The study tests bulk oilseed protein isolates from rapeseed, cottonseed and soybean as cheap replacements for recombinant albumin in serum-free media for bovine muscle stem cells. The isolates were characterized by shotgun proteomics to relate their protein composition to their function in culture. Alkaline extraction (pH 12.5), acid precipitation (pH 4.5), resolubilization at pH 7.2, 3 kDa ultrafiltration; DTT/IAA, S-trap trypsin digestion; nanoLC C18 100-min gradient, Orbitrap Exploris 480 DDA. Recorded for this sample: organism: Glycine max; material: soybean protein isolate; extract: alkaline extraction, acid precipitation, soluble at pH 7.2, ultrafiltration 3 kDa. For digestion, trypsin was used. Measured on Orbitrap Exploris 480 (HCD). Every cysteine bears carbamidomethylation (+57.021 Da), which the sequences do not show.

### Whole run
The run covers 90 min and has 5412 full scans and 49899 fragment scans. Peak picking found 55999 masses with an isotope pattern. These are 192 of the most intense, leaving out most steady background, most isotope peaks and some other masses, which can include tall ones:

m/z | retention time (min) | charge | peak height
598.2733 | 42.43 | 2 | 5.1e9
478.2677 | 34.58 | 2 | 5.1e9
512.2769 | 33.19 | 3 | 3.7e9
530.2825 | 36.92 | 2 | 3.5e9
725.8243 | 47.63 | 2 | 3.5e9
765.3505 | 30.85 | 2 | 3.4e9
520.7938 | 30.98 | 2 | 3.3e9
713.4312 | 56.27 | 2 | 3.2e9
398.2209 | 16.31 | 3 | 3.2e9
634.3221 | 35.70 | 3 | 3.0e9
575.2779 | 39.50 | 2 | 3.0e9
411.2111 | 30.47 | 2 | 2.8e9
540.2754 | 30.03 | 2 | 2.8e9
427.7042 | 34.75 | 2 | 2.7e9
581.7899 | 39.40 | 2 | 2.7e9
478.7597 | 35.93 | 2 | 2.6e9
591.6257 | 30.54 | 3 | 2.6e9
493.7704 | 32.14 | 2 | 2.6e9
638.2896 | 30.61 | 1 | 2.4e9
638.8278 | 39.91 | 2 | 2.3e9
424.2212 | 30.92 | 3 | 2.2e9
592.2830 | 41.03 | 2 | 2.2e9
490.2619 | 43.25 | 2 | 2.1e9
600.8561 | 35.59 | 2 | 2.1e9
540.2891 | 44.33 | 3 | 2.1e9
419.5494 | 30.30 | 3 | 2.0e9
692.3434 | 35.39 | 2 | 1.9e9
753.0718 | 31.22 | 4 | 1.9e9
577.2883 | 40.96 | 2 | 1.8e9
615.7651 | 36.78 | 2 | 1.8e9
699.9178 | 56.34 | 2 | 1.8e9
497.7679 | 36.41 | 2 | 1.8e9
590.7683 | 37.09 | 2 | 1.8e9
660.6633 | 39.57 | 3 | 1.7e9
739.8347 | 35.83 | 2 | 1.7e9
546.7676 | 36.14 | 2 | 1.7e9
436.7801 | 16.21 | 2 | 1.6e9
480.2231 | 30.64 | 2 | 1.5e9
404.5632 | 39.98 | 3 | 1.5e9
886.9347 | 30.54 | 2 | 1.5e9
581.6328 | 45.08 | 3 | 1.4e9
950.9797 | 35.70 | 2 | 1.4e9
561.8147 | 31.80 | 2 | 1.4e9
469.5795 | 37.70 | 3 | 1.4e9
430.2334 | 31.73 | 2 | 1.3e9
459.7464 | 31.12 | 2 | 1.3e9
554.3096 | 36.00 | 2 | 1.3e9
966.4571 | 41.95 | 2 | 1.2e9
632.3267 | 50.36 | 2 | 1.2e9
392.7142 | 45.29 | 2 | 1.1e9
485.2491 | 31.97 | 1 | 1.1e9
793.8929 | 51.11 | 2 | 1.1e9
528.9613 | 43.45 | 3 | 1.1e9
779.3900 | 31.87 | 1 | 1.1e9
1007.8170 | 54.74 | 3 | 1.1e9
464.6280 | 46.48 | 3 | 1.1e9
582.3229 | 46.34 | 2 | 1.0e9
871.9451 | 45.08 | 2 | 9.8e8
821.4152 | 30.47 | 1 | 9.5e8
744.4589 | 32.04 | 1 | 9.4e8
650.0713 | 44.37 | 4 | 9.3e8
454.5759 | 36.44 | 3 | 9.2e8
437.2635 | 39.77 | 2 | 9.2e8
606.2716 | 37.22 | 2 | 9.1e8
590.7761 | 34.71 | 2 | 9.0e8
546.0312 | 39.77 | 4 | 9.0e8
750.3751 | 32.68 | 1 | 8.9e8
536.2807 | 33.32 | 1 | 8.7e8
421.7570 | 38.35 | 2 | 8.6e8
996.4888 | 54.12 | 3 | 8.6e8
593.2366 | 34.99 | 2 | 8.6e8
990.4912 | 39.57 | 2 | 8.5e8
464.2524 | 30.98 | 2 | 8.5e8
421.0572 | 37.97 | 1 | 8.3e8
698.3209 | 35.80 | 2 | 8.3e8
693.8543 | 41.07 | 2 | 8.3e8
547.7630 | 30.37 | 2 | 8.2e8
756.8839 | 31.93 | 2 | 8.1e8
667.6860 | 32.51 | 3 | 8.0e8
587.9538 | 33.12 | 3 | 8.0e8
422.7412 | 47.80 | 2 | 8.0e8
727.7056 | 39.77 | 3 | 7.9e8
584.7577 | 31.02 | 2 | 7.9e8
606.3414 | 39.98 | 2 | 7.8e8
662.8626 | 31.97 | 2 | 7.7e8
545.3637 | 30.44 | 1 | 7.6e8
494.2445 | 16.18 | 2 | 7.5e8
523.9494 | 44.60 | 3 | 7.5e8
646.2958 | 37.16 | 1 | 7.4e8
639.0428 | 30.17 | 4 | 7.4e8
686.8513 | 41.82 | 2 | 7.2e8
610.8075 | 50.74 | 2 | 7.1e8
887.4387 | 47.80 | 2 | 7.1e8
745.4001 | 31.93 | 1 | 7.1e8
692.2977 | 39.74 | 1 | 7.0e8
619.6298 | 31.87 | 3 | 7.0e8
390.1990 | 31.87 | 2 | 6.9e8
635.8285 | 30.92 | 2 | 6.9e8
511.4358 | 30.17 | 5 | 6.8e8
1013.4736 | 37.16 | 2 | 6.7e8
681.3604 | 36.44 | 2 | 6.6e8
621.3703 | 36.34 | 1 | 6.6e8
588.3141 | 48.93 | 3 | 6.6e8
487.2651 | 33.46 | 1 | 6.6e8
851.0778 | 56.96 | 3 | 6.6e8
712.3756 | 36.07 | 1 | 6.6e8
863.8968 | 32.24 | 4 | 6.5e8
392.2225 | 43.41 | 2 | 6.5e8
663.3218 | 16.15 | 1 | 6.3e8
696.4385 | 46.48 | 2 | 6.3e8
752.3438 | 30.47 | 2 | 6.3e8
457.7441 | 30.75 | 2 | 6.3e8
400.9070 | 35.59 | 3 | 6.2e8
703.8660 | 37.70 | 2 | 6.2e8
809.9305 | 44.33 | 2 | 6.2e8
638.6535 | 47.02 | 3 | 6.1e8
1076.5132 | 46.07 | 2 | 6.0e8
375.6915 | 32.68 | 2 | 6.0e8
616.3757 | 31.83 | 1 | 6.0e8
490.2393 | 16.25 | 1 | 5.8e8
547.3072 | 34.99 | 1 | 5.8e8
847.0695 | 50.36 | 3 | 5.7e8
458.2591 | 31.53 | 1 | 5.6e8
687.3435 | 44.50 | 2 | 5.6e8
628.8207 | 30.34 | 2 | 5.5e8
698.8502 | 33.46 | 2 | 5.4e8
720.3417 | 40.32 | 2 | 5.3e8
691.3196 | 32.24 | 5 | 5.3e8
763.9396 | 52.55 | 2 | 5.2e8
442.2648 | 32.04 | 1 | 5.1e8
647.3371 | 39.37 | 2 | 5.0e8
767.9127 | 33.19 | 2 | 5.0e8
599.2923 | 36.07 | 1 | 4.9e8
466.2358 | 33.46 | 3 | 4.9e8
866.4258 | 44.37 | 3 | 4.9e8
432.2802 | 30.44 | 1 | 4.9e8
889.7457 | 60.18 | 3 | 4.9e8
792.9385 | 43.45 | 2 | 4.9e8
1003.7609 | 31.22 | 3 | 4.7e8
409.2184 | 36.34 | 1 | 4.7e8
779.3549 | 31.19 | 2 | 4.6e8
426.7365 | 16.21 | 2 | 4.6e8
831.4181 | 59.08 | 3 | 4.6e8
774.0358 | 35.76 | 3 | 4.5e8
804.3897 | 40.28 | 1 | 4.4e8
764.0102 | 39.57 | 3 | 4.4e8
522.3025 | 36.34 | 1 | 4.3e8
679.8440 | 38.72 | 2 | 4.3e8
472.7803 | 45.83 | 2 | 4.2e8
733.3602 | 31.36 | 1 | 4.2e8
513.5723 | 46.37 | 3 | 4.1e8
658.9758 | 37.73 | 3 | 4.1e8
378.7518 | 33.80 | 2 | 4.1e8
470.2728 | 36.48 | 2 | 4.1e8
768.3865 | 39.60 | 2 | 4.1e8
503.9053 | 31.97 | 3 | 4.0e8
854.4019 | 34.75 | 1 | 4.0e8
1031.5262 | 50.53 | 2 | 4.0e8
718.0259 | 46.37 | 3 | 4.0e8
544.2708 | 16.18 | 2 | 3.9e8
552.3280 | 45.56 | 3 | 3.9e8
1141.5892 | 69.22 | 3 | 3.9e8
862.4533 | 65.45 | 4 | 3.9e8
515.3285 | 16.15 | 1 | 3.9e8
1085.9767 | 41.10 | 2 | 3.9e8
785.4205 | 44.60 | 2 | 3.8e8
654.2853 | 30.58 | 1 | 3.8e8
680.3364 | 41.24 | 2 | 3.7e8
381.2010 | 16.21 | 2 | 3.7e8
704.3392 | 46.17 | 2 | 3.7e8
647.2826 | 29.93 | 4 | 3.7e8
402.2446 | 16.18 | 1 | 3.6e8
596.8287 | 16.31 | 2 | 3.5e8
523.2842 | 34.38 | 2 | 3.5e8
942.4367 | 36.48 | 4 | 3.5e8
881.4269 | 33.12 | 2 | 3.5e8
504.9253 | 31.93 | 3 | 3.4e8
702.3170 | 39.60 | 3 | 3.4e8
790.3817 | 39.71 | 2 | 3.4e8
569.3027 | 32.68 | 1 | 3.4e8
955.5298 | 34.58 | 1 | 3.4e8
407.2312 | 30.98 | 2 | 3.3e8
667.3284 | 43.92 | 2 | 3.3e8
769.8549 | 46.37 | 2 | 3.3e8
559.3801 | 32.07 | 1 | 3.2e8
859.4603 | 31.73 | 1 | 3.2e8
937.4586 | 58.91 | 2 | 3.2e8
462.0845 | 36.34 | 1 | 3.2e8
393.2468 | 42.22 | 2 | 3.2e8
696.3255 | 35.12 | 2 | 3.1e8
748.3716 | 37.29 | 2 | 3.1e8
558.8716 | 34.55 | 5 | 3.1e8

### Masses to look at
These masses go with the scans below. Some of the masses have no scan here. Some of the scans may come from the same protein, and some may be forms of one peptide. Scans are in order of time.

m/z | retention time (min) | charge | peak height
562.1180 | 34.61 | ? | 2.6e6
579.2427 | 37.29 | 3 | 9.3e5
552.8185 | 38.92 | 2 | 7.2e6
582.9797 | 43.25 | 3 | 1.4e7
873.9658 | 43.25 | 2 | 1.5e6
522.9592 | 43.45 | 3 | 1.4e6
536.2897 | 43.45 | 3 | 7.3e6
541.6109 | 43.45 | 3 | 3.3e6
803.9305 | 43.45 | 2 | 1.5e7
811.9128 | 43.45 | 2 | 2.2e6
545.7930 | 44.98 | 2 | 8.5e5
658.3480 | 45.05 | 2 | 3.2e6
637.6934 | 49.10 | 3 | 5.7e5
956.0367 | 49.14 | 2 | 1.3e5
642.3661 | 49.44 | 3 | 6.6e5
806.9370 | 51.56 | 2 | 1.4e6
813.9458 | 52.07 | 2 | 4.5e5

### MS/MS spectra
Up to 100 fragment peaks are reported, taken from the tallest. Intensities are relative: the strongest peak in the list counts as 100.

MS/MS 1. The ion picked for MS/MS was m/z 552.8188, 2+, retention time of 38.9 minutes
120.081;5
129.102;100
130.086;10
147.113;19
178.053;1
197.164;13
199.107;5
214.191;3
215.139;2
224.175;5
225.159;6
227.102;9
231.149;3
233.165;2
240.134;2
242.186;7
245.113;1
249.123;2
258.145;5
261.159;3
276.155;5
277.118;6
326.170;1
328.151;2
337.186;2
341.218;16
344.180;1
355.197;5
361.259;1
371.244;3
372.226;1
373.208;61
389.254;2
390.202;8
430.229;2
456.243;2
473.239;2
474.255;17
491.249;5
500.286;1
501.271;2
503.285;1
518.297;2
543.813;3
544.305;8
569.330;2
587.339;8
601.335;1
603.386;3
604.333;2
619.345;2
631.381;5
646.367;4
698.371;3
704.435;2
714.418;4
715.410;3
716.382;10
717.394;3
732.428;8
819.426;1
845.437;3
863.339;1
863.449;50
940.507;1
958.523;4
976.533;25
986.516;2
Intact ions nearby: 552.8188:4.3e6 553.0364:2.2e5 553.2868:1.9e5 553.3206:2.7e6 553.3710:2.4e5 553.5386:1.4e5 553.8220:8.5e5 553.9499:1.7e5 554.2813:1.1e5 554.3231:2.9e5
Identified fragments: 147.113 (y_1), 276.155 (y_2), 373.208 (y_3), 474.255 (y_4), 587.339 (y_5), 716.382 (y_6), 863.449 (y_7), 976.533 (y_8), 242.186 (b_2), 389.254 (b_3), 518.297 (b_4), 631.381 (b_5), 732.428 (b_6), 958.523 (b_8), 129.102 (y_1-H2O), 130.086 (y_1-NH3), 258.145 (y_2-H2O), 355.197 (y_3-H2O), 456.243 (y_4-H2O), 569.330 (y_5-H2O), 698.371 (y_6-H2O), 845.437 (y_7-H2O), 224.175 (b_2-H2O), 225.159 (b_2-NH3), 371.244 (b_3-H2O), 372.226 (b_3-NH3), 500.286 (b_4-H2O), 501.271 (b_4-NH3), 714.418 (b_6-H2O), 940.507 (b_8-H2O), 214.191 (a_2), 361.259 (a_3), 603.386 (a_5), 704.435 (a_6), 543.813 (precursor-H2O++), 544.305 (precursor-NH3++), 199.107 (internal TP), 215.139 (internal IT), 227.102 (internal PE), 233.165 (internal LF-CO), 249.123 (internal FE-CO), 261.159 (internal LF), 277.118 (internal FE), 326.170 (internal EIT-H2O), 328.151 (internal TPE), 344.180 (internal EIT), 390.202 (internal LFE), 491.249 (internal FEIT), 503.285 (internal LFEI), 120.081 (immonium F)
Top hit: KLFEITPEK
How sure: almost certain, 99%
Source protein: Beta-conglycinin alpha' subunit (CG-1, P11827)

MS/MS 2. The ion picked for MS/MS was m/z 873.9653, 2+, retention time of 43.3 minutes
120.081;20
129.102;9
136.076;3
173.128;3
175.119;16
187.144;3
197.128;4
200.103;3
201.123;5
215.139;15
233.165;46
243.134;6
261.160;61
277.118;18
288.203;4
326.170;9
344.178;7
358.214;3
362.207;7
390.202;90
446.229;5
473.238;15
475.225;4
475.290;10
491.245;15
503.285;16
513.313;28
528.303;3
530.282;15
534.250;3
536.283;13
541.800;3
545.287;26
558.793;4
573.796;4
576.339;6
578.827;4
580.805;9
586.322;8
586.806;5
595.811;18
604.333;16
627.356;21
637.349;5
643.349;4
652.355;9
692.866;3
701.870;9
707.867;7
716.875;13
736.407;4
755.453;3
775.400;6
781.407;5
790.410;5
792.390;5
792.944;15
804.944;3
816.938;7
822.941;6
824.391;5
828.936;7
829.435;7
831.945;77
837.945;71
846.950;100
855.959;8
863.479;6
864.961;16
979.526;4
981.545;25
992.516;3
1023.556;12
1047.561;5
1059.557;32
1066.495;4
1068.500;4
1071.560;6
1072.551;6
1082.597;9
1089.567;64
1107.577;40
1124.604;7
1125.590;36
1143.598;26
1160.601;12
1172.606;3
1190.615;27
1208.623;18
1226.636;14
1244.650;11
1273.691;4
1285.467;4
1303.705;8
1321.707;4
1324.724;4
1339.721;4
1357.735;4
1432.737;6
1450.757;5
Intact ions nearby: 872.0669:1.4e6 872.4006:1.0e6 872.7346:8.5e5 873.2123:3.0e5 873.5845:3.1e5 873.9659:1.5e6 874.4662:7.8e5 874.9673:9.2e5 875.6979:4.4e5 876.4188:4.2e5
Identified fragments: 175.119 (y_1), 288.203 (y_2), 513.313 (y_4), 627.356 (y_5), 1143.598 (y_8), 1244.650 (y_9), 1357.735 (y_10), 261.160 (b_2), 390.202 (b_3), 503.285 (b_4), 604.333 (b_5), 1125.590 (y_8-H2O), 1226.636 (y_9-H2O), 1339.721 (y_10-H2O), 586.322 (b_5-H2O), 233.165 (a_2), 362.207 (a_3), 475.290 (a_4), 576.339 (a_5), 864.961 (precursor-H2O++), 326.170 (internal EIT-H2O), 344.178 (internal EIT), 491.245 (internal FEIT), 120.081 (immonium F)
Top hit: LFEITPEK[Hex]NPQLR
How sure: highly likely, 85%
Source protein: Beta-conglycinin alpha' subunit (CG-1, P11827)

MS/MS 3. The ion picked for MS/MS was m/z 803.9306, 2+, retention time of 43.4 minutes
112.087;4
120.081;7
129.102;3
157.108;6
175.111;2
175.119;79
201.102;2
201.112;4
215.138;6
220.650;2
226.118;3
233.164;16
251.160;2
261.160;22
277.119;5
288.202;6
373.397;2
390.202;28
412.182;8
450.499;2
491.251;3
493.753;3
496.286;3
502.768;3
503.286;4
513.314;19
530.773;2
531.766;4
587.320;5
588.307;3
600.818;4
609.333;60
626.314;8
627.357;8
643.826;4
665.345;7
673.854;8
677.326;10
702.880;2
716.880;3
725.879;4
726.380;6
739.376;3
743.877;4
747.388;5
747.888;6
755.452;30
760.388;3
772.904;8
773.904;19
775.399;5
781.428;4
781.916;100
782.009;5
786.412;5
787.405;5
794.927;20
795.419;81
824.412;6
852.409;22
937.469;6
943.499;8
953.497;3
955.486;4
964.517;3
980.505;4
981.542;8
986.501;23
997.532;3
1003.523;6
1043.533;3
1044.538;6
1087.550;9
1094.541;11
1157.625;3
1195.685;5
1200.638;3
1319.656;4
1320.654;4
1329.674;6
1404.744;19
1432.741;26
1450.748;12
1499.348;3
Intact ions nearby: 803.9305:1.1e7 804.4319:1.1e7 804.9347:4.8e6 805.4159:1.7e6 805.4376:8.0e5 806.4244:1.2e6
Relative to scan 2, this peptide measures about 140.07 Da lighter. Recurring here: that scan's b_2, y_1, y_2, y_4 and y_5.
Identified fragments: 175.119 (y_1), 288.202 (y_2), 513.314 (y_4), 627.357 (y_5), 755.452 (y_6), 981.542 (y_8), 1195.685 (y_10), 673.854 (y_11++), 747.388 (y_12++), 261.160 (b_2), 412.182 (b_3), 626.314 (b_5), 852.409 (b_7), 980.505 (b_8), 1094.541 (b_9), 1319.656 (b_11), 1432.741 (b_12), 716.880 (b_12++), 157.108 (y_1-H2O), 496.286 (y_4-NH3), 964.517 (y_8-NH3), 1329.674 (y_11-NH3), 665.345 (y_11-NH3++), 233.164 (a_2), 824.412 (a_7), 1404.744 (a_12), 794.927 (precursor-H2O++), 795.419 (precursor-NH3++), 215.138 (internal IT), 226.118 (internal PQ), 112.087 (immonium R-NH3), 120.081 (immonium F), 747.888 (y_12++ 13C), 1320.654 (b_11 13C)
Top hit: LFEITPEKNPQLR and a sodium ion in place of a proton (+21.982 Da), position not fixed by the fragments
How sure: highly likely, 90%
Source protein: Beta-conglycinin alpha' subunit (CG-1, P11827)

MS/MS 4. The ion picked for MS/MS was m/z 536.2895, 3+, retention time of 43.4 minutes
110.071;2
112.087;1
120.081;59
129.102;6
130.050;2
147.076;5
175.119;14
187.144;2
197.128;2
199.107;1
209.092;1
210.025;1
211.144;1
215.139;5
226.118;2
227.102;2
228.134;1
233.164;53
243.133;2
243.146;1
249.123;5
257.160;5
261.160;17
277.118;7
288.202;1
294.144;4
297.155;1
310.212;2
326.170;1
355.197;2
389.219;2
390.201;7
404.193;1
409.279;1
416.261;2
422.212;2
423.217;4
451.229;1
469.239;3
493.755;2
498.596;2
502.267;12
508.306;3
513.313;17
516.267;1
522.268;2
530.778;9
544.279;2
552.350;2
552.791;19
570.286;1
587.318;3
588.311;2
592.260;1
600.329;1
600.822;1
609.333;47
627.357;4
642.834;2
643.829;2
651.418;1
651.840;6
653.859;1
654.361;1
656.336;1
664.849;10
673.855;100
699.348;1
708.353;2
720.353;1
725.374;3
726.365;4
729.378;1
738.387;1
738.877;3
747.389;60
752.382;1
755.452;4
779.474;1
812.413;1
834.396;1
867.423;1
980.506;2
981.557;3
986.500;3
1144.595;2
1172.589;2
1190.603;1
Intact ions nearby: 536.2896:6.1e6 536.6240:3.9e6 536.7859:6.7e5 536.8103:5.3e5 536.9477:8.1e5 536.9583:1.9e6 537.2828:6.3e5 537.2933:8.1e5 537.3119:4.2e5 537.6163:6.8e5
Same neutral mass as scan 3, at another charge and at about the same time. A modification may sit on another residue here, which would move the fragments between the two sites. Recurring here: scan 3's b_8, y_1, y_2, y_4, y_5, y_6, y_11++ and y_12++.
Identified fragments: 175.119 (y_1), 288.202 (y_2), 416.261 (y_3), 513.313 (y_4), 257.160 (y_4++), 627.357 (y_5), 755.452 (y_6), 502.267 (y_8++), 552.791 (y_9++), 609.333 (y_10++), 673.855 (y_11++), 747.389 (y_12++), 498.596 (y_12+++), 261.160 (b_2), 390.201 (b_3), 980.506 (b_8), 986.500 (y_8-NH3), 493.755 (y_8-NH3++), 544.279 (y_9-NH3++), 600.329 (y_10-H2O++), 600.822 (y_10-NH3++), 664.849 (y_11-H2O++), 738.387 (y_12-H2O++), 738.877 (y_12-NH3++), 243.146 (b_2-H2O), 834.396 (b_7-H2O), 233.164 (a_2), 187.144 (internal IT-CO), 197.128 (internal IT-H2O), 199.107 (internal TP), 215.139 (internal IT), 226.118 (internal PQ), 243.133 (internal EI), 249.123 (internal FE-CO), 277.118 (internal FE), 112.087 (immonium R-NH3), 120.081 (immonium F)
Top hit: LFEITPEKNPQLR plus a sodium ion in place of a proton (+21.982 Da), site not determined
How sure: highly likely, 90%
Source protein: Beta-conglycinin alpha' subunit (CG-1, P11827)

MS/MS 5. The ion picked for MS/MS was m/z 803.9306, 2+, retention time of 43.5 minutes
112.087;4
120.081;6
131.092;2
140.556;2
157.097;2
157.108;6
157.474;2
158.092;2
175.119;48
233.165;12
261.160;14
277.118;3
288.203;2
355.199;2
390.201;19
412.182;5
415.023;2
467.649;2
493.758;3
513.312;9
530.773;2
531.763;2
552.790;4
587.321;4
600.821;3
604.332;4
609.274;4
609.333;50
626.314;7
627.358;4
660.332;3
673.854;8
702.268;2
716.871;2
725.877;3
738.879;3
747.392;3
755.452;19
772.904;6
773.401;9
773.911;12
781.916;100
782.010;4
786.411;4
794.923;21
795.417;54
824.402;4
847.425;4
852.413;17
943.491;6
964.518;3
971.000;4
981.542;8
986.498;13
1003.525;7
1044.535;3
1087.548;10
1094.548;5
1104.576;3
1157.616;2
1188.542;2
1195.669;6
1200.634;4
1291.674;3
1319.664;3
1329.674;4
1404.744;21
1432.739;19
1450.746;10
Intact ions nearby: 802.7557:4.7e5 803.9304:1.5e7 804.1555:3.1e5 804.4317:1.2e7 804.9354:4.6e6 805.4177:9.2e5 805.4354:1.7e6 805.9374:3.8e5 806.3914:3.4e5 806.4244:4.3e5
Same precursor as scan 3 and at about the same time. A modification may sit on another residue here, which would move the fragments between the two sites. Shared peaks include scan 3's b_12++, y_1, y_2, y_4, y_5, y_6, y_11++ and y_12++.
Identified fragments: 175.119 (y_1), 288.203 (y_2), 513.312 (y_4), 627.358 (y_5), 755.452 (y_6), 1003.525 (y_8), 1104.576 (y_9), 552.790 (y_9++), 609.333 (y_10++), 673.854 (y_11++), 747.392 (y_12++), 261.160 (b_2), 390.201 (b_3), 604.332 (b_5), 852.413 (b_7), 1094.548 (b_9), 1319.664 (b_11), 660.332 (b_11++), 1432.739 (b_12), 716.871 (b_12++), 157.108 (y_1-H2O), 158.092 (y_1-NH3), 986.498 (y_8-NH3), 493.758 (y_8-NH3++), 1087.548 (y_9-NH3), 1200.634 (y_10-NH3), 600.821 (y_10-NH3++), 1329.674 (y_11-NH3), 738.879 (y_12-NH3++), 233.165 (a_2), 1404.744 (a_12), 794.923 (precursor-H2O++), 795.417 (precursor-NH3++), 277.118 (internal FE), 112.087 (immonium R-NH3), 120.081 (immonium F)
Top hit: LFEITPEKNPQLR and a sodium ion in place of a proton (+21.982 Da), position not fixed by the fragments
How sure: highly likely, 90%
Source protein: Beta-conglycinin alpha' subunit (CG-1, P11827)

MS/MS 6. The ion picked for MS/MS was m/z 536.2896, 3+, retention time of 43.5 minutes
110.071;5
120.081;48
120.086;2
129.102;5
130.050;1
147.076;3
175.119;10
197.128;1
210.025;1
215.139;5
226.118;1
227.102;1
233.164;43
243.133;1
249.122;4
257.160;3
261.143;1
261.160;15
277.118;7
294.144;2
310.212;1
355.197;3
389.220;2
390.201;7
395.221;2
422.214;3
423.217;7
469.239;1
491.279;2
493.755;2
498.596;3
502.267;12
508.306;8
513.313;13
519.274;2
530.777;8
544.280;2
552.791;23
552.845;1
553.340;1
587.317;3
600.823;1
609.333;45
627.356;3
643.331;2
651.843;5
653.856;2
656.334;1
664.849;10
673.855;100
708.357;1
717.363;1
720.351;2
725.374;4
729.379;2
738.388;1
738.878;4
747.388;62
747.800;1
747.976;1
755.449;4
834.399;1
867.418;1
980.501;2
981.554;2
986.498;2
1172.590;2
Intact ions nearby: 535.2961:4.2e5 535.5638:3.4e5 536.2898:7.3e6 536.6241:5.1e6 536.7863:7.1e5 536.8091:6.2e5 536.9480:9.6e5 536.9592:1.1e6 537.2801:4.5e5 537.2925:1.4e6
The same precursor as scan 4 and at about the same time. Recurring here: that scan's y_5, y_6, y_8++, y_9++, y_10++, y_11++, y_12++ and y_12+++.
Identified fragments: 175.119 (y_1), 513.313 (y_4), 257.160 (y_4++), 627.356 (y_5), 755.449 (y_6), 502.267 (y_8++), 552.791 (y_9++), 609.333 (y_10++), 673.855 (y_11++), 747.388 (y_12++), 498.596 (y_12+++), 261.160 (b_2), 390.201 (b_3), 980.501 (b_8), 986.498 (y_8-NH3), 493.755 (y_8-NH3++), 544.280 (y_9-NH3++), 600.823 (y_10-NH3++), 664.849 (y_11-H2O++), 738.388 (y_12-H2O++), 738.878 (y_12-NH3++), 834.399 (b_7-H2O), 708.357 (b_12-NH3++), 233.164 (a_2), 197.128 (internal IT-H2O), 215.139 (internal IT), 226.118 (internal PQ), 243.133 (internal EI), 249.122 (internal FE-CO), 277.118 (internal FE), 120.081 (immonium F)
Top hit: LFEITPEKNPQLR with a sodium ion in place of a proton (+21.982 Da) (unlocalised)
How sure: highly likely, 90%
Source protein: Beta-conglycinin alpha' subunit (CG-1, P11827)

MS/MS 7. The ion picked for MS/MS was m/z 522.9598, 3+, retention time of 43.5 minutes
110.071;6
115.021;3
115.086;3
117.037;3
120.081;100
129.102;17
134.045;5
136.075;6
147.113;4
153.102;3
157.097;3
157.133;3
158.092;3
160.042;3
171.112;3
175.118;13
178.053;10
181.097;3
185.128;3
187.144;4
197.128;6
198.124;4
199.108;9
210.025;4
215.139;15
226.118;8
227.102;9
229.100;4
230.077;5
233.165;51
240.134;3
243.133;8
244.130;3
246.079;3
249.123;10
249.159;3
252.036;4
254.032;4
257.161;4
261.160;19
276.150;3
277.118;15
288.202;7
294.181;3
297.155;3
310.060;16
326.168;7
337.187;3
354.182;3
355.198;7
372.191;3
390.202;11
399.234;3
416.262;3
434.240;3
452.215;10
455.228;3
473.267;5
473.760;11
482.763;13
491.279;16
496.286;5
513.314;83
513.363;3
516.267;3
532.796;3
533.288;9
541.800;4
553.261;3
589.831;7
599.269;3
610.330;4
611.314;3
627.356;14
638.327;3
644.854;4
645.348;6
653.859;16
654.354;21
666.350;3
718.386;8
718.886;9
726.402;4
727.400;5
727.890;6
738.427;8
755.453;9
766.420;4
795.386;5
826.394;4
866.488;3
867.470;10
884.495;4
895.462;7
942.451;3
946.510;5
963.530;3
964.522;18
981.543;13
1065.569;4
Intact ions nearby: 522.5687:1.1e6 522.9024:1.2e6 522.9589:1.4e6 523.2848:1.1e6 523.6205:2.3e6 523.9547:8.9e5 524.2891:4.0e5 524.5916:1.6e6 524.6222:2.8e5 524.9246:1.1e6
Against scan 3, this peptide measures about 39.99 Da lighter. Recurring here: that scan's b_2, y_1, y_2, y_4, y_5, y_6 and y_8. Moved by the same mass, divided by the ion's charge: that scan's b_3 to 372.191, y_11++ to 653.859.
Identified fragments: 175.118 (y_1), 288.202 (y_2), 416.262 (y_3), 513.314 (y_4), 257.161 (y_4++), 627.356 (y_5), 755.453 (y_6), 884.495 (y_7), 981.543 (y_8), 491.279 (y_8++), 541.800 (y_9++), 653.859 (y_11++), 261.160 (b_2), 372.191 (b_3), 158.092 (y_1-NH3), 399.234 (y_3-NH3), 496.286 (y_4-NH3), 610.330 (y_5-NH3), 738.427 (y_6-NH3), 866.488 (y_7-H2O), 867.470 (y_7-NH3), 434.240 (y_7-NH3++), 963.530 (y_8-H2O), 964.522 (y_8-NH3), 482.763 (y_8-NH3++), 1065.569 (y_9-NH3), 532.796 (y_9-H2O++), 533.288 (y_9-NH3++), 589.831 (y_10-NH3++), 644.854 (y_11-H2O++), 645.348 (y_11-NH3++), 718.386 (y_12-H2O++), 718.886 (y_12-NH3++), 354.182 (b_3-H2O), 233.165 (a_2), 171.112 (internal TP-CO), 181.097 (internal TP-H2O), 187.144 (internal IT-CO), 197.128 (internal IT-H2O), 198.124 (internal PQ-CO), 199.108 (internal TP), 215.139 (internal IT), 226.118 (internal PQ), 227.102 (internal PE), 326.168 (internal E[Dehydrated]IT), 337.187 (internal PEK-H2O), 355.198 (internal PEK), 120.081 (immonium F), 654.354 (y_11++ 13C)
Top hit: LFE[Dehydrated]ITPEKNPQLR
How sure: about even, 50%
Could also be: LFEIT[Dehydrated]PEKNPQLR - less likely, 35%
Localization is not certain.
Source protein: Beta-conglycinin alpha' subunit (CG-1, P11827)

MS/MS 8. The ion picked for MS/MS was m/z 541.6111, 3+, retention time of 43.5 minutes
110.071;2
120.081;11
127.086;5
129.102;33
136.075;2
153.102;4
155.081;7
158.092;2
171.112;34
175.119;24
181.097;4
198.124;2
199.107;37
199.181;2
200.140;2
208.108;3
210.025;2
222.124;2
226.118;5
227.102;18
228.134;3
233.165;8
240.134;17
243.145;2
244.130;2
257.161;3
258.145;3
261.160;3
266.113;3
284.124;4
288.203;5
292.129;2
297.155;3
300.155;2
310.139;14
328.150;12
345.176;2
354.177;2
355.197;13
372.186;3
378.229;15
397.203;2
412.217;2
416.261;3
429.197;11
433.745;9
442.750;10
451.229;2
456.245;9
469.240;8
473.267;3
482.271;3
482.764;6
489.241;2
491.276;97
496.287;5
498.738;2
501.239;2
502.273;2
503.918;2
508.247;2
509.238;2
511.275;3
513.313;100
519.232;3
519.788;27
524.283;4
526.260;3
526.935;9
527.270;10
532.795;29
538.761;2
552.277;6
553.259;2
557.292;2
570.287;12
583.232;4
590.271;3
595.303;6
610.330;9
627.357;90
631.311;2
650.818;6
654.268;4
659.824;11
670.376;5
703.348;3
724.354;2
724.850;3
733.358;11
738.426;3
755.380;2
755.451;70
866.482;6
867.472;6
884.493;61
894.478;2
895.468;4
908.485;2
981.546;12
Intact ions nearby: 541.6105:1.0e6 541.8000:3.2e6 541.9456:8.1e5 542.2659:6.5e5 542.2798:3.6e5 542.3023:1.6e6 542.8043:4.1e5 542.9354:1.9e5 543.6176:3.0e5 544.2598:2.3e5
Relative to scan 6, the neutral mass is about 15.96 Da heavier. The peaks in common include scan 6's b_2, y_1, y_4, y_4++, y_5 and y_6. Moved by the same mass, divided by the ion's charge: scan 6's y_12+++ to 503.918.
Identified fragments: 175.119 (y_1), 288.203 (y_2), 416.261 (y_3), 513.313 (y_4), 257.161 (y_4++), 627.357 (y_5), 755.451 (y_6), 378.229 (y_6++), 884.493 (y_7), 442.750 (y_7++), 981.546 (y_8), 491.276 (y_8++), 503.918 (y_12+++), 261.160 (b_2), 498.738 (b_8++), 158.092 (y_1-NH3), 496.287 (y_4-NH3), 610.330 (y_5-NH3), 738.426 (y_6-NH3), 866.482 (y_7-H2O), 867.472 (y_7-NH3), 433.745 (y_7-H2O++), 482.271 (y_8-H2O++), 482.764 (y_8-NH3++), 532.795 (y_9-H2O++), 233.165 (a_2), 171.112 (internal TP-CO), 181.097 (internal TP-H2O), 198.124 (internal PQ-CO), 199.107 (internal TP), 226.118 (internal PQ), 227.102 (internal PE), 240.134 (internal EK-H2O), 243.145 (internal KN), 258.145 (internal EK), 310.139 (internal TPE-H2O), 328.150 (internal TPE), 354.177 (internal EKN-H2O), 355.197 (internal PEK), 372.186 (internal EKN), 456.245 (internal TPEK), 469.240 (internal PEKN), 120.081 (immonium F)
Top hit: LFEITPEKNPQLR + a calcium ion in place of two protons (+37.947 Da) (site open)
How sure: highly likely, 90%
Source protein: Beta-conglycinin alpha' subunit (CG-1, P11827)

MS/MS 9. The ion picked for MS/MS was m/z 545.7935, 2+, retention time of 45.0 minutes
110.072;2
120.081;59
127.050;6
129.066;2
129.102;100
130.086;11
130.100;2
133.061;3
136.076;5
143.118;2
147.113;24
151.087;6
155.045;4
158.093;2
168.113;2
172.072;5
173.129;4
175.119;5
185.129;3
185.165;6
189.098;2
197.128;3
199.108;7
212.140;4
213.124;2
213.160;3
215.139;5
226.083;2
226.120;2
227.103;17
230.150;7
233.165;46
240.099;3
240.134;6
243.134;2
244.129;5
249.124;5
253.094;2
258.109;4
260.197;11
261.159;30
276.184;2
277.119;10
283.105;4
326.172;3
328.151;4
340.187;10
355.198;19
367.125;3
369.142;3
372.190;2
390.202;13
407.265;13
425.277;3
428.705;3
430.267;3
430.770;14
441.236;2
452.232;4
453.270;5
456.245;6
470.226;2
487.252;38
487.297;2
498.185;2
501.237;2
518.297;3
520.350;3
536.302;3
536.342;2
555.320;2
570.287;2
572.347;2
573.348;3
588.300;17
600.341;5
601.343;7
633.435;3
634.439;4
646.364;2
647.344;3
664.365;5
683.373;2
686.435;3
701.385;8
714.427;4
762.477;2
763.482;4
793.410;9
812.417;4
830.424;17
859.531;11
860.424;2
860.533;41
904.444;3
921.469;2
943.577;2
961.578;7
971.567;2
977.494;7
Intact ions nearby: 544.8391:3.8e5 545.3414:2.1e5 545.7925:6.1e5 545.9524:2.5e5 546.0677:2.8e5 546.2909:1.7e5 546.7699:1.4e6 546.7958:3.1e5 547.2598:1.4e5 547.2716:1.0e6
Compared with scan 5, this peptide measures about 516.27 Da lighter. Shared peaks include that scan's b_2 and b_3. Shifted by that mass: scan 5's y_8 to 487.252 (y_4 here), y_9 to 588.300 (y_5 here).
Identified fragments: 133.061 (y_1), 487.252 (y_4), 244.129 (y_4++), 588.300 (y_5), 977.494 (y_8), 261.159 (b_2), 390.202 (b_3), 701.385 (b_6), 830.424 (b_7), 470.226 (y_4-NH3), 570.287 (y_5-H2O), 372.190 (b_3-H2O), 683.373 (b_6-H2O), 812.417 (b_7-H2O), 233.165 (a_2), 328.151 (internal TPE), 355.198 (internal PEK), 441.236 (internal EITP), 456.245 (internal TPEK), 120.081 (immonium F)
Top hit: LFEITPEKN
How sure: almost certain, 99%
Source protein: Beta-conglycinin alpha' subunit (CG-1, P11827)

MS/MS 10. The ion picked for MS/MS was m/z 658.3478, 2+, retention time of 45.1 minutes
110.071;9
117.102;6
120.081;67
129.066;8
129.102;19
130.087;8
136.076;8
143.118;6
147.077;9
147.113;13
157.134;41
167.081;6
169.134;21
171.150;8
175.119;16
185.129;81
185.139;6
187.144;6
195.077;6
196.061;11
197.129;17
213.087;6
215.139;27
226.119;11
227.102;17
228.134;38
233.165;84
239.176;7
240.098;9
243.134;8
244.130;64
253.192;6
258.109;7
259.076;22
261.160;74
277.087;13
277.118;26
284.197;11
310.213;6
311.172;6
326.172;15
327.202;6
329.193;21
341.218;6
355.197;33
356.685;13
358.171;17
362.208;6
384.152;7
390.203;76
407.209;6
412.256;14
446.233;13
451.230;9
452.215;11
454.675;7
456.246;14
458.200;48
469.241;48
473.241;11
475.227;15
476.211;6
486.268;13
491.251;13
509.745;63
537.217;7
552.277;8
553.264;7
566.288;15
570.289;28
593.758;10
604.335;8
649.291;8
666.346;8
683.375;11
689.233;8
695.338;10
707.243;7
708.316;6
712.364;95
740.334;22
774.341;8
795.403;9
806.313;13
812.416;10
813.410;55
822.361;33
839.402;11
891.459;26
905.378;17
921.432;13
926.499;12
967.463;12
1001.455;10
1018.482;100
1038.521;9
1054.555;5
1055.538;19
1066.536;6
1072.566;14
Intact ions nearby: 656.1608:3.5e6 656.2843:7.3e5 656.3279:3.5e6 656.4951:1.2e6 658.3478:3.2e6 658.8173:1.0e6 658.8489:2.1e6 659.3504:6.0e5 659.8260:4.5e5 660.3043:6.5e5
Compared with scan 9, this peptide measures about 225.11 Da heavier. Shared peaks include that scan's b_2 and b_3. Moved by the same mass, divided by the ion's charge: that scan's y_1 to 358.171 (y_3 here), y_4 to 712.364 (y_6 here), y_4++ to 356.685 (y_6++ here), y_5 to 813.410 (y_7 here).
Identified fragments: 147.077 (y_1), 244.130 (y_2), 358.171 (y_3), 486.268 (y_4), 712.364 (y_6), 356.685 (y_6++), 813.410 (y_7), 407.209 (y_7++), 926.499 (y_8), 1055.538 (y_9), 261.160 (b_2), 390.203 (b_3), 604.335 (b_5), 1072.566 (b_9), 129.066 (y_1-H2O), 226.119 (y_2-H2O), 227.102 (y_2-NH3), 469.241 (y_4-NH3), 695.338 (y_6-NH3), 795.403 (y_7-H2O), 1038.521 (y_9-NH3), 683.375 (b_6-H2O), 812.416 (b_7-H2O), 1054.555 (b_9-H2O), 233.165 (a_2), 362.208 (a_3), 355.197 (internal PEK), 456.246 (internal TPEK), 491.251 (internal FEIT), 120.081 (immonium F)
Top hit: LFEITPEKNPQ
How sure: almost certain, 99%
Source protein: Beta-conglycinin alpha' subunit (CG-1, P11827)

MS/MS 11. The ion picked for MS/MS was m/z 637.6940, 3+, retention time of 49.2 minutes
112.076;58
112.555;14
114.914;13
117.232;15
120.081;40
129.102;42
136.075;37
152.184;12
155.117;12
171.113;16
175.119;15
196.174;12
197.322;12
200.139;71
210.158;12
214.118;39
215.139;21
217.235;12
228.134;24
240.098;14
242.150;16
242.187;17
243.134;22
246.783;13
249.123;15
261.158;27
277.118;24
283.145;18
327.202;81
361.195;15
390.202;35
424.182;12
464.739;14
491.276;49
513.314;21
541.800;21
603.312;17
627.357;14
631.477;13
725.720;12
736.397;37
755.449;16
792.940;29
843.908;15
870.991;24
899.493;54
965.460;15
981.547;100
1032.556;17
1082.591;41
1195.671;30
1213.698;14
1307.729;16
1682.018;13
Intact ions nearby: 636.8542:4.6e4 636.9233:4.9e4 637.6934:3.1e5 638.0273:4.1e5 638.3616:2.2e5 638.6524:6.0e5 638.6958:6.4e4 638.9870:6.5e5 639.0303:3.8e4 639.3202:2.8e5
Relative to scan 2, this peptide measures about 164.14 Da heavier. Shared peaks include that scan's y_1, y_4 and y_5.
Identified fragments: 175.119 (y_1), 513.314 (y_4), 627.357 (y_5), 755.449 (y_6), 981.547 (y_8), 491.276 (y_8++), 1082.591 (y_9), 541.800 (y_9++), 1195.671 (y_10), 736.397 (y_12++), 792.940 (y_13++), 870.991 (y_14++), 899.493 (y_15++), 171.113 (b_2), 327.202 (b_3), 214.118 (internal GK[Formyl]), 215.139 (internal IT), 242.150 (internal QL), 243.134 (internal EI), 249.123 (internal FE-CO), 261.158 (internal LF), 277.118 (internal FE), 390.202 (internal LFE), 120.081 (immonium F)
Top hit: LGK[Formyl]LFEITPEKNPQLR
How sure: highly likely, 90%
Source protein: Beta-conglycinin alpha' subunit (CG-1, P11827)

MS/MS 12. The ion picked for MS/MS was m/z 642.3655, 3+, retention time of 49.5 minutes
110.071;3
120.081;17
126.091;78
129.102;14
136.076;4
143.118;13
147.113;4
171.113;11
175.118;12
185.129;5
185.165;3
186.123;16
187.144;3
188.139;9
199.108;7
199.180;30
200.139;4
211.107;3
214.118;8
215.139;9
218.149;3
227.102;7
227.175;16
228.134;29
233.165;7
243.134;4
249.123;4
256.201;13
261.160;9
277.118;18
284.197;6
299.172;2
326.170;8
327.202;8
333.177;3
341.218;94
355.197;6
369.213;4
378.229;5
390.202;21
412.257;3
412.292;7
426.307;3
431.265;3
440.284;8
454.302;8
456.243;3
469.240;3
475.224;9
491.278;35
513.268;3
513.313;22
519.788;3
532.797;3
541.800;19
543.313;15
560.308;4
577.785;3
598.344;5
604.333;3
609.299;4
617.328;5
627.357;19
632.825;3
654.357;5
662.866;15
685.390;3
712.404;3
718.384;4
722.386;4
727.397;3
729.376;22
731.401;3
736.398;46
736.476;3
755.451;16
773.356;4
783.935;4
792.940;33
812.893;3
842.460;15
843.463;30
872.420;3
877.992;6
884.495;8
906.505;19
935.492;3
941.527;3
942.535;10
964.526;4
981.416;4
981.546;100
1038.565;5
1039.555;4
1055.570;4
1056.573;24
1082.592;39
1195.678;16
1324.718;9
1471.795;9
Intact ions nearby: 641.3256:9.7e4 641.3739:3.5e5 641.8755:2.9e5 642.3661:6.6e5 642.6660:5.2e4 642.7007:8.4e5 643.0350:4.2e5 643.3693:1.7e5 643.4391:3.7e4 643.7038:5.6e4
Compared with scan 11, this peptide measures about 14.01 Da heavier. Recurring here: that scan's y_6, y_8, y_8++, y_9, y_9++, y_10, y_12++ and y_13++. Moved by the same mass, divided by the ion's charge: scan 11's b_3 to 341.218, y_14++ to 877.992, y_15++ to 906.505.
Identified fragments: 175.118 (y_1), 513.313 (y_4), 627.357 (y_5), 755.451 (y_6), 378.229 (y_6++), 884.495 (y_7), 981.546 (y_8), 491.278 (y_8++), 1082.592 (y_9), 541.800 (y_9++), 1195.678 (y_10), 598.344 (y_10++), 1324.718 (y_11), 662.866 (y_11++), 1471.795 (y_12), 736.398 (y_12++), 792.940 (y_13++), 877.992 (y_14++), 906.505 (y_15++), 171.113 (b_2), 341.218 (b_3), 454.302 (b_4), 964.526 (y_8-NH3), 532.797 (y_9-H2O++), 654.357 (y_11-NH3++), 727.397 (y_12-H2O++), 783.935 (y_13-H2O++), 712.404 (b_6-H2O), 143.118 (a_2), 426.307 (a_4), 187.144 (internal IT-CO), 199.108 (internal TP), 200.139 (internal GK[Acetyl]-CO), 215.139 (internal IT), 227.102 (internal PE), 228.134 (internal GK[Acetyl]), 233.165 (internal LF-CO), 243.134 (internal EI), 249.123 (internal FE-CO), 256.201 (internal K[Acetyl]L-CO), 261.160 (internal LF), 277.118 (internal FE), 284.197 (internal K[Acetyl]L), 355.197 (internal PEK), 390.202 (internal LFE), 431.265 (internal K[Acetyl]LF), 456.243 (internal TPEK), 469.240 (internal PEKN), 560.308 (internal K[Acetyl]LFE), 120.081 (immonium F), 126.091 (immonium K(ac)-NH3)
Top hit: LGK[Acetyl]LFEITPEKNPQLR
How sure: highly likely, 90%
Source protein: Beta-conglycinin alpha' subunit (CG-1, P11827)

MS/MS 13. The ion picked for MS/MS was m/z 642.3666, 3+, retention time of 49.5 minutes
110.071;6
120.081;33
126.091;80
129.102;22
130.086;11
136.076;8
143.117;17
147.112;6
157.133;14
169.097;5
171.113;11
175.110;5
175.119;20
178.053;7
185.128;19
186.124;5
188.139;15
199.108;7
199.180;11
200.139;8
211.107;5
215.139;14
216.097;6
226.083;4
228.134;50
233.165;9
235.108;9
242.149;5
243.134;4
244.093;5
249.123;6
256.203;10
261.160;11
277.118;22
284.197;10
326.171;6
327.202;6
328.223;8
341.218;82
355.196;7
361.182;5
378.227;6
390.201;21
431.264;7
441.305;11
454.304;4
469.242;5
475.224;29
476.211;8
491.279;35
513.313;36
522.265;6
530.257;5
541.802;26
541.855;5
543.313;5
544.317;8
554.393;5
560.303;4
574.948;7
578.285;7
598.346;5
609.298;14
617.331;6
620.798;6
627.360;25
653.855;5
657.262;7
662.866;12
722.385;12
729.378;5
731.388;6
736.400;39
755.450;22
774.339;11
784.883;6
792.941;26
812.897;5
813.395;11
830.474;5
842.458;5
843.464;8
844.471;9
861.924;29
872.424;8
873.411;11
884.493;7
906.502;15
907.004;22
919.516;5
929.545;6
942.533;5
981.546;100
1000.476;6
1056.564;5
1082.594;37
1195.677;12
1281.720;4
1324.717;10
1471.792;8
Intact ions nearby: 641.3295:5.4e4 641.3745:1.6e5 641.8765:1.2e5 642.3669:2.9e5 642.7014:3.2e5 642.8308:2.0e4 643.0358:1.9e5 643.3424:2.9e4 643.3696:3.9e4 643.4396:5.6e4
Same precursor as scan 12 and at about the same time. The peaks in common include that scan's y_10, y_10++, y_11, y_11++, y_12, y_12++, y_13++ and y_15++.
Identified fragments: 175.119 (y_1), 513.313 (y_4), 627.360 (y_5), 755.450 (y_6), 378.227 (y_6++), 884.493 (y_7), 981.546 (y_8), 491.279 (y_8++), 1082.594 (y_9), 541.802 (y_9++), 1195.677 (y_10), 598.346 (y_10++), 1324.717 (y_11), 662.866 (y_11++), 1471.792 (y_12), 736.400 (y_12++), 792.941 (y_13++), 906.502 (y_15++), 171.113 (b_2), 341.218 (b_3), 454.304 (b_4), 653.855 (y_11-H2O++), 1281.720 (b_11-NH3), 143.117 (a_2), 199.108 (internal TP), 200.139 (internal GK[Acetyl]-CO), 215.139 (internal IT), 228.134 (internal GK[Acetyl]), 233.165 (internal LF-CO), 242.149 (internal QL), 243.134 (internal EI), 249.123 (internal FE-CO), 256.203 (internal K[Acetyl]L-CO), 261.160 (internal LF), 277.118 (internal FE), 284.197 (internal K[Acetyl]L), 355.196 (internal PEK), 390.201 (internal LFE), 431.264 (internal K[Acetyl]LF), 469.242 (internal PEKN), 560.303 (internal K[Acetyl]LFE), 120.081 (immonium F), 126.091 (immonium K(ac)-NH3), 907.004 (y_15++ 13C)
Top hit: LGK[Acetyl]LFEITPEKNPQLR
How sure: highly likely, 90%
Source protein: Beta-conglycinin alpha' subunit (CG-1, P11827)

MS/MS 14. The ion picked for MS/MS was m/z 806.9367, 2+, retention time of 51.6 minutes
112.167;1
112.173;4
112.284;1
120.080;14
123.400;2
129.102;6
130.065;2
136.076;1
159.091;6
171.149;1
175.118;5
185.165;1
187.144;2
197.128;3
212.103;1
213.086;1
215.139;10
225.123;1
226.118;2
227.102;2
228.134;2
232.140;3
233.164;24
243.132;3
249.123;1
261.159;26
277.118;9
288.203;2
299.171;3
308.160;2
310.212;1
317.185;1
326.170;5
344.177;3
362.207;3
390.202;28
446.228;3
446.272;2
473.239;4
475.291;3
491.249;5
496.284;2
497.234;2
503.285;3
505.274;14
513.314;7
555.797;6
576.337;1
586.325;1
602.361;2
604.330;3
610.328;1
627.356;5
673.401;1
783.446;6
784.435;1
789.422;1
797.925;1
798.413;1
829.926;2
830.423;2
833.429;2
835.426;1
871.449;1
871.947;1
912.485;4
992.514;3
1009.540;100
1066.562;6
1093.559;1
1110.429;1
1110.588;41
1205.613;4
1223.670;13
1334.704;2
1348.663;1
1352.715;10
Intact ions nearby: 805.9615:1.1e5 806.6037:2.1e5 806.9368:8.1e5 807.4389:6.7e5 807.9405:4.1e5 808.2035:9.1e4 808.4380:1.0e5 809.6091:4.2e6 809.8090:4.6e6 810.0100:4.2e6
Relative to scan 11, this peptide measures about 298.20 Da lighter. Recurring here: scan 11's y_1, y_4 and y_5.
Identified fragments: 175.118 (y_1), 288.203 (y_2), 513.314 (y_4), 627.356 (y_5), 783.446 (y_6), 912.485 (y_7), 1009.540 (y_8), 505.274 (y_8++), 1110.588 (y_9), 555.797 (y_9++), 1223.670 (y_10), 1352.715 (y_11), 261.159 (b_2), 390.202 (b_3), 503.285 (b_4), 604.330 (b_5), 830.423 (b_7), 496.284 (y_4-NH3), 610.328 (y_5-NH3), 992.514 (y_8-NH3), 1093.559 (y_9-NH3), 1334.704 (y_11-H2O), 586.325 (b_5-H2O), 233.164 (a_2), 362.207 (a_3), 475.291 (a_4), 576.337 (a_5), 797.925 (precursor-H2O++), 187.144 (internal IT-CO), 197.128 (internal IT-H2O), 212.103 (internal NP), 215.139 (internal IT), 225.123 (internal EI-H2O), 226.118 (internal PQ), 227.102 (internal PE), 243.132 (internal EI), 249.123 (internal FE-CO), 277.118 (internal FE), 491.249 (internal FEIT), 497.234 (internal PEK[Formyl]N), 120.080 (immonium F)
Top hit: LFEITPEK[Formyl]NPQLR
How sure: highly likely, 90%
Source protein: Beta-conglycinin alpha' subunit (CG-1, P11827)

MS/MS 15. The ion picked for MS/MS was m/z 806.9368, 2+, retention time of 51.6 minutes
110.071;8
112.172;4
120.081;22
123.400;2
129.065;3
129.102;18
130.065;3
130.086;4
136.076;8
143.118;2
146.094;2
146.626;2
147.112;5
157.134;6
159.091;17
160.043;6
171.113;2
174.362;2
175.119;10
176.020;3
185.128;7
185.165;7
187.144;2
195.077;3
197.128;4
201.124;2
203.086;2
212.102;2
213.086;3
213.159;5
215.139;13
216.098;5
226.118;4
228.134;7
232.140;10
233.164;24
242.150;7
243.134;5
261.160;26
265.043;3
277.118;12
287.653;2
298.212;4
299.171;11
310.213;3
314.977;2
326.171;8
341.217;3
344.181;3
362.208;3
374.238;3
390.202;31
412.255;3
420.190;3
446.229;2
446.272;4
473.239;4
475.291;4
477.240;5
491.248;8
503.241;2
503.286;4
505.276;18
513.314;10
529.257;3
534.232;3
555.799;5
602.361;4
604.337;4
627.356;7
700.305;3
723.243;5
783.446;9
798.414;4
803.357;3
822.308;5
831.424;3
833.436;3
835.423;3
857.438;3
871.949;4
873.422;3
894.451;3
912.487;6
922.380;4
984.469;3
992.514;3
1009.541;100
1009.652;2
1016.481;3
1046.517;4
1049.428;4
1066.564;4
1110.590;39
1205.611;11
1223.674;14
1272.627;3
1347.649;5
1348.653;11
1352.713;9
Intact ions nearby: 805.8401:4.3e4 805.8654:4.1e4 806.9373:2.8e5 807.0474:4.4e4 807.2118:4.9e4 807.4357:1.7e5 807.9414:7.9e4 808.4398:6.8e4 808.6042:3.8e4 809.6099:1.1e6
Same precursor as scan 14 and at about the same time. Recurring here: that scan's y_6, y_7, y_8, y_8++, y_9, y_9++, y_10 and y_11.
Identified fragments: 175.119 (y_1), 513.314 (y_4), 627.356 (y_5), 783.446 (y_6), 912.487 (y_7), 1009.541 (y_8), 505.276 (y_8++), 1110.590 (y_9), 555.799 (y_9++), 1223.674 (y_10), 1352.713 (y_11), 261.160 (b_2), 390.202 (b_3), 503.286 (b_4), 604.337 (b_5), 992.514 (y_8-NH3), 233.164 (a_2), 362.208 (a_3), 475.291 (a_4), 187.144 (internal IT-CO), 197.128 (internal IT-H2O), 212.102 (internal NP), 215.139 (internal IT), 226.118 (internal PQ), 242.150 (internal QL), 243.134 (internal EI), 277.118 (internal FE), 326.171 (internal EIT-H2O), 344.181 (internal EIT), 491.248 (internal FEIT), 120.081 (immonium F)
Top hit: LFEITPEK[Formyl]NPQLR
How sure: highly likely, 90%
Source protein: Beta-conglycinin alpha' subunit (CG-1, P11827)

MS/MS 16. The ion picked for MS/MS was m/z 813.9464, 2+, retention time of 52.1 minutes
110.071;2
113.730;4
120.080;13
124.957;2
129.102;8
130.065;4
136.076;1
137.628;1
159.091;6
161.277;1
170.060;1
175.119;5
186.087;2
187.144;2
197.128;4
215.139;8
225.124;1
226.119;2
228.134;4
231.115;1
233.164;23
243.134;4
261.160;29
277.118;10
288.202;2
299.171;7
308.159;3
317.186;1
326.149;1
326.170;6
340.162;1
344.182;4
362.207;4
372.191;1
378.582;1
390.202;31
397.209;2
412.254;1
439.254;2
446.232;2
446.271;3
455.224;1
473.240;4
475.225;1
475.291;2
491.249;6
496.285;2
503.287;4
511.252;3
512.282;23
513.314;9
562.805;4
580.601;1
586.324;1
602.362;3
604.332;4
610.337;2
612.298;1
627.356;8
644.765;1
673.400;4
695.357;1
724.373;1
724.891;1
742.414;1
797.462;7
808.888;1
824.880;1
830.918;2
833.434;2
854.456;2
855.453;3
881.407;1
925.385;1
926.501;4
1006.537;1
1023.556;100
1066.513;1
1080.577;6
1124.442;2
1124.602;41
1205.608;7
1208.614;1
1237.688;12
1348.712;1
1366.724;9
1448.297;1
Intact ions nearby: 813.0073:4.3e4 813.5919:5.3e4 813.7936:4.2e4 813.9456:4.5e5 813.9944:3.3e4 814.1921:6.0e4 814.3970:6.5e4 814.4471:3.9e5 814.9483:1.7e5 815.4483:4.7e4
Compared with scan 12, the neutral mass is about 298.20 Da lighter. Shared peaks include that scan's y_1, y_4 and y_5.
Identified fragments: 175.119 (y_1), 288.202 (y_2), 513.314 (y_4), 627.356 (y_5), 797.462 (y_6), 926.501 (y_7), 1023.556 (y_8), 512.282 (y_8++), 1124.602 (y_9), 562.805 (y_9++), 1237.688 (y_10), 1366.724 (y_11), 261.160 (b_2), 390.202 (b_3), 503.287 (b_4), 604.332 (b_5), 496.285 (y_4-NH3), 1006.537 (y_8-NH3), 1348.712 (y_11-H2O), 372.191 (b_3-H2O), 586.324 (b_5-H2O), 233.164 (a_2), 362.207 (a_3), 475.291 (a_4), 187.144 (internal IT-CO), 197.128 (internal IT-H2O), 215.139 (internal IT), 225.124 (internal EI-H2O), 226.119 (internal PQ), 243.134 (internal EI), 277.118 (internal FE), 326.170 (internal EIT-H2O), 340.162 (internal NPQ), 344.182 (internal EIT), 397.209 (internal PEK[Acetyl]), 491.249 (internal FEIT), 511.252 (internal PEK[Acetyl]N), 120.080 (immonium F)
Top hit: LFEITPEK[Acetyl]NPQLR
How sure: highly likely, 90%
Source protein: Beta-conglycinin alpha' subunit (CG-1, P11827)

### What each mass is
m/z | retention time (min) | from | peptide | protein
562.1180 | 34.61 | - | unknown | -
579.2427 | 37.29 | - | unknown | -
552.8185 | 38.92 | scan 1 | KLFEITPEK | CG-1
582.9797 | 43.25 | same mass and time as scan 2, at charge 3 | LFEITPEK[Hex]NPQLR | CG-1
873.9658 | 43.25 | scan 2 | LFEITPEK[Hex]NPQLR | CG-1
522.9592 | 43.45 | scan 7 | LFE[Dehydrated]ITPEKNPQLR (site uncertain) | CG-1
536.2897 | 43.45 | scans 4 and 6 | LFEITPEKNPQLR + a sodium ion in place of a proton (+21.982 Da) (site open) | CG-1
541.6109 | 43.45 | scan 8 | LFEITPEKNPQLR, carrying a calcium ion in place of two protons (+37.947 Da) at an undetermined site | CG-1
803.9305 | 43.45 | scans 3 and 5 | LFEITPEKNPQLR with a sodium ion in place of a proton (+21.982 Da) (unlocalised) | CG-1
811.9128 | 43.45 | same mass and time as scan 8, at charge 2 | LFEITPEKNPQLR + a calcium ion in place of two protons (+37.947 Da) (site open) | CG-1
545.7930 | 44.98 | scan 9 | LFEITPEKN | CG-1
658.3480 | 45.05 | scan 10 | LFEITPEKNPQ | CG-1
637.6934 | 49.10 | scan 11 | LGK[Formyl]LFEITPEKNPQLR | CG-1
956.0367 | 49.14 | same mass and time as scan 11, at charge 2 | LGK[Formyl]LFEITPEKNPQLR | CG-1
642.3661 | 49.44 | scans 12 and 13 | LGK[Acetyl]LFEITPEKNPQLR | CG-1
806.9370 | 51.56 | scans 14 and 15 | LFEITPEK[Formyl]NPQLR | CG-1
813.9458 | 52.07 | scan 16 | LFEITPEK[Acetyl]NPQLR | CG-1

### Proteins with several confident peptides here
- Scans 1, 2, 3, 4, 5, 6, 7, 8, 9, 10, 11, 12, 13, 14, 15 and 16: 5 peptides of Beta-conglycinin alpha' subunit (CG-1, P11827). These scans cover residues 435-450 of its 621 residues.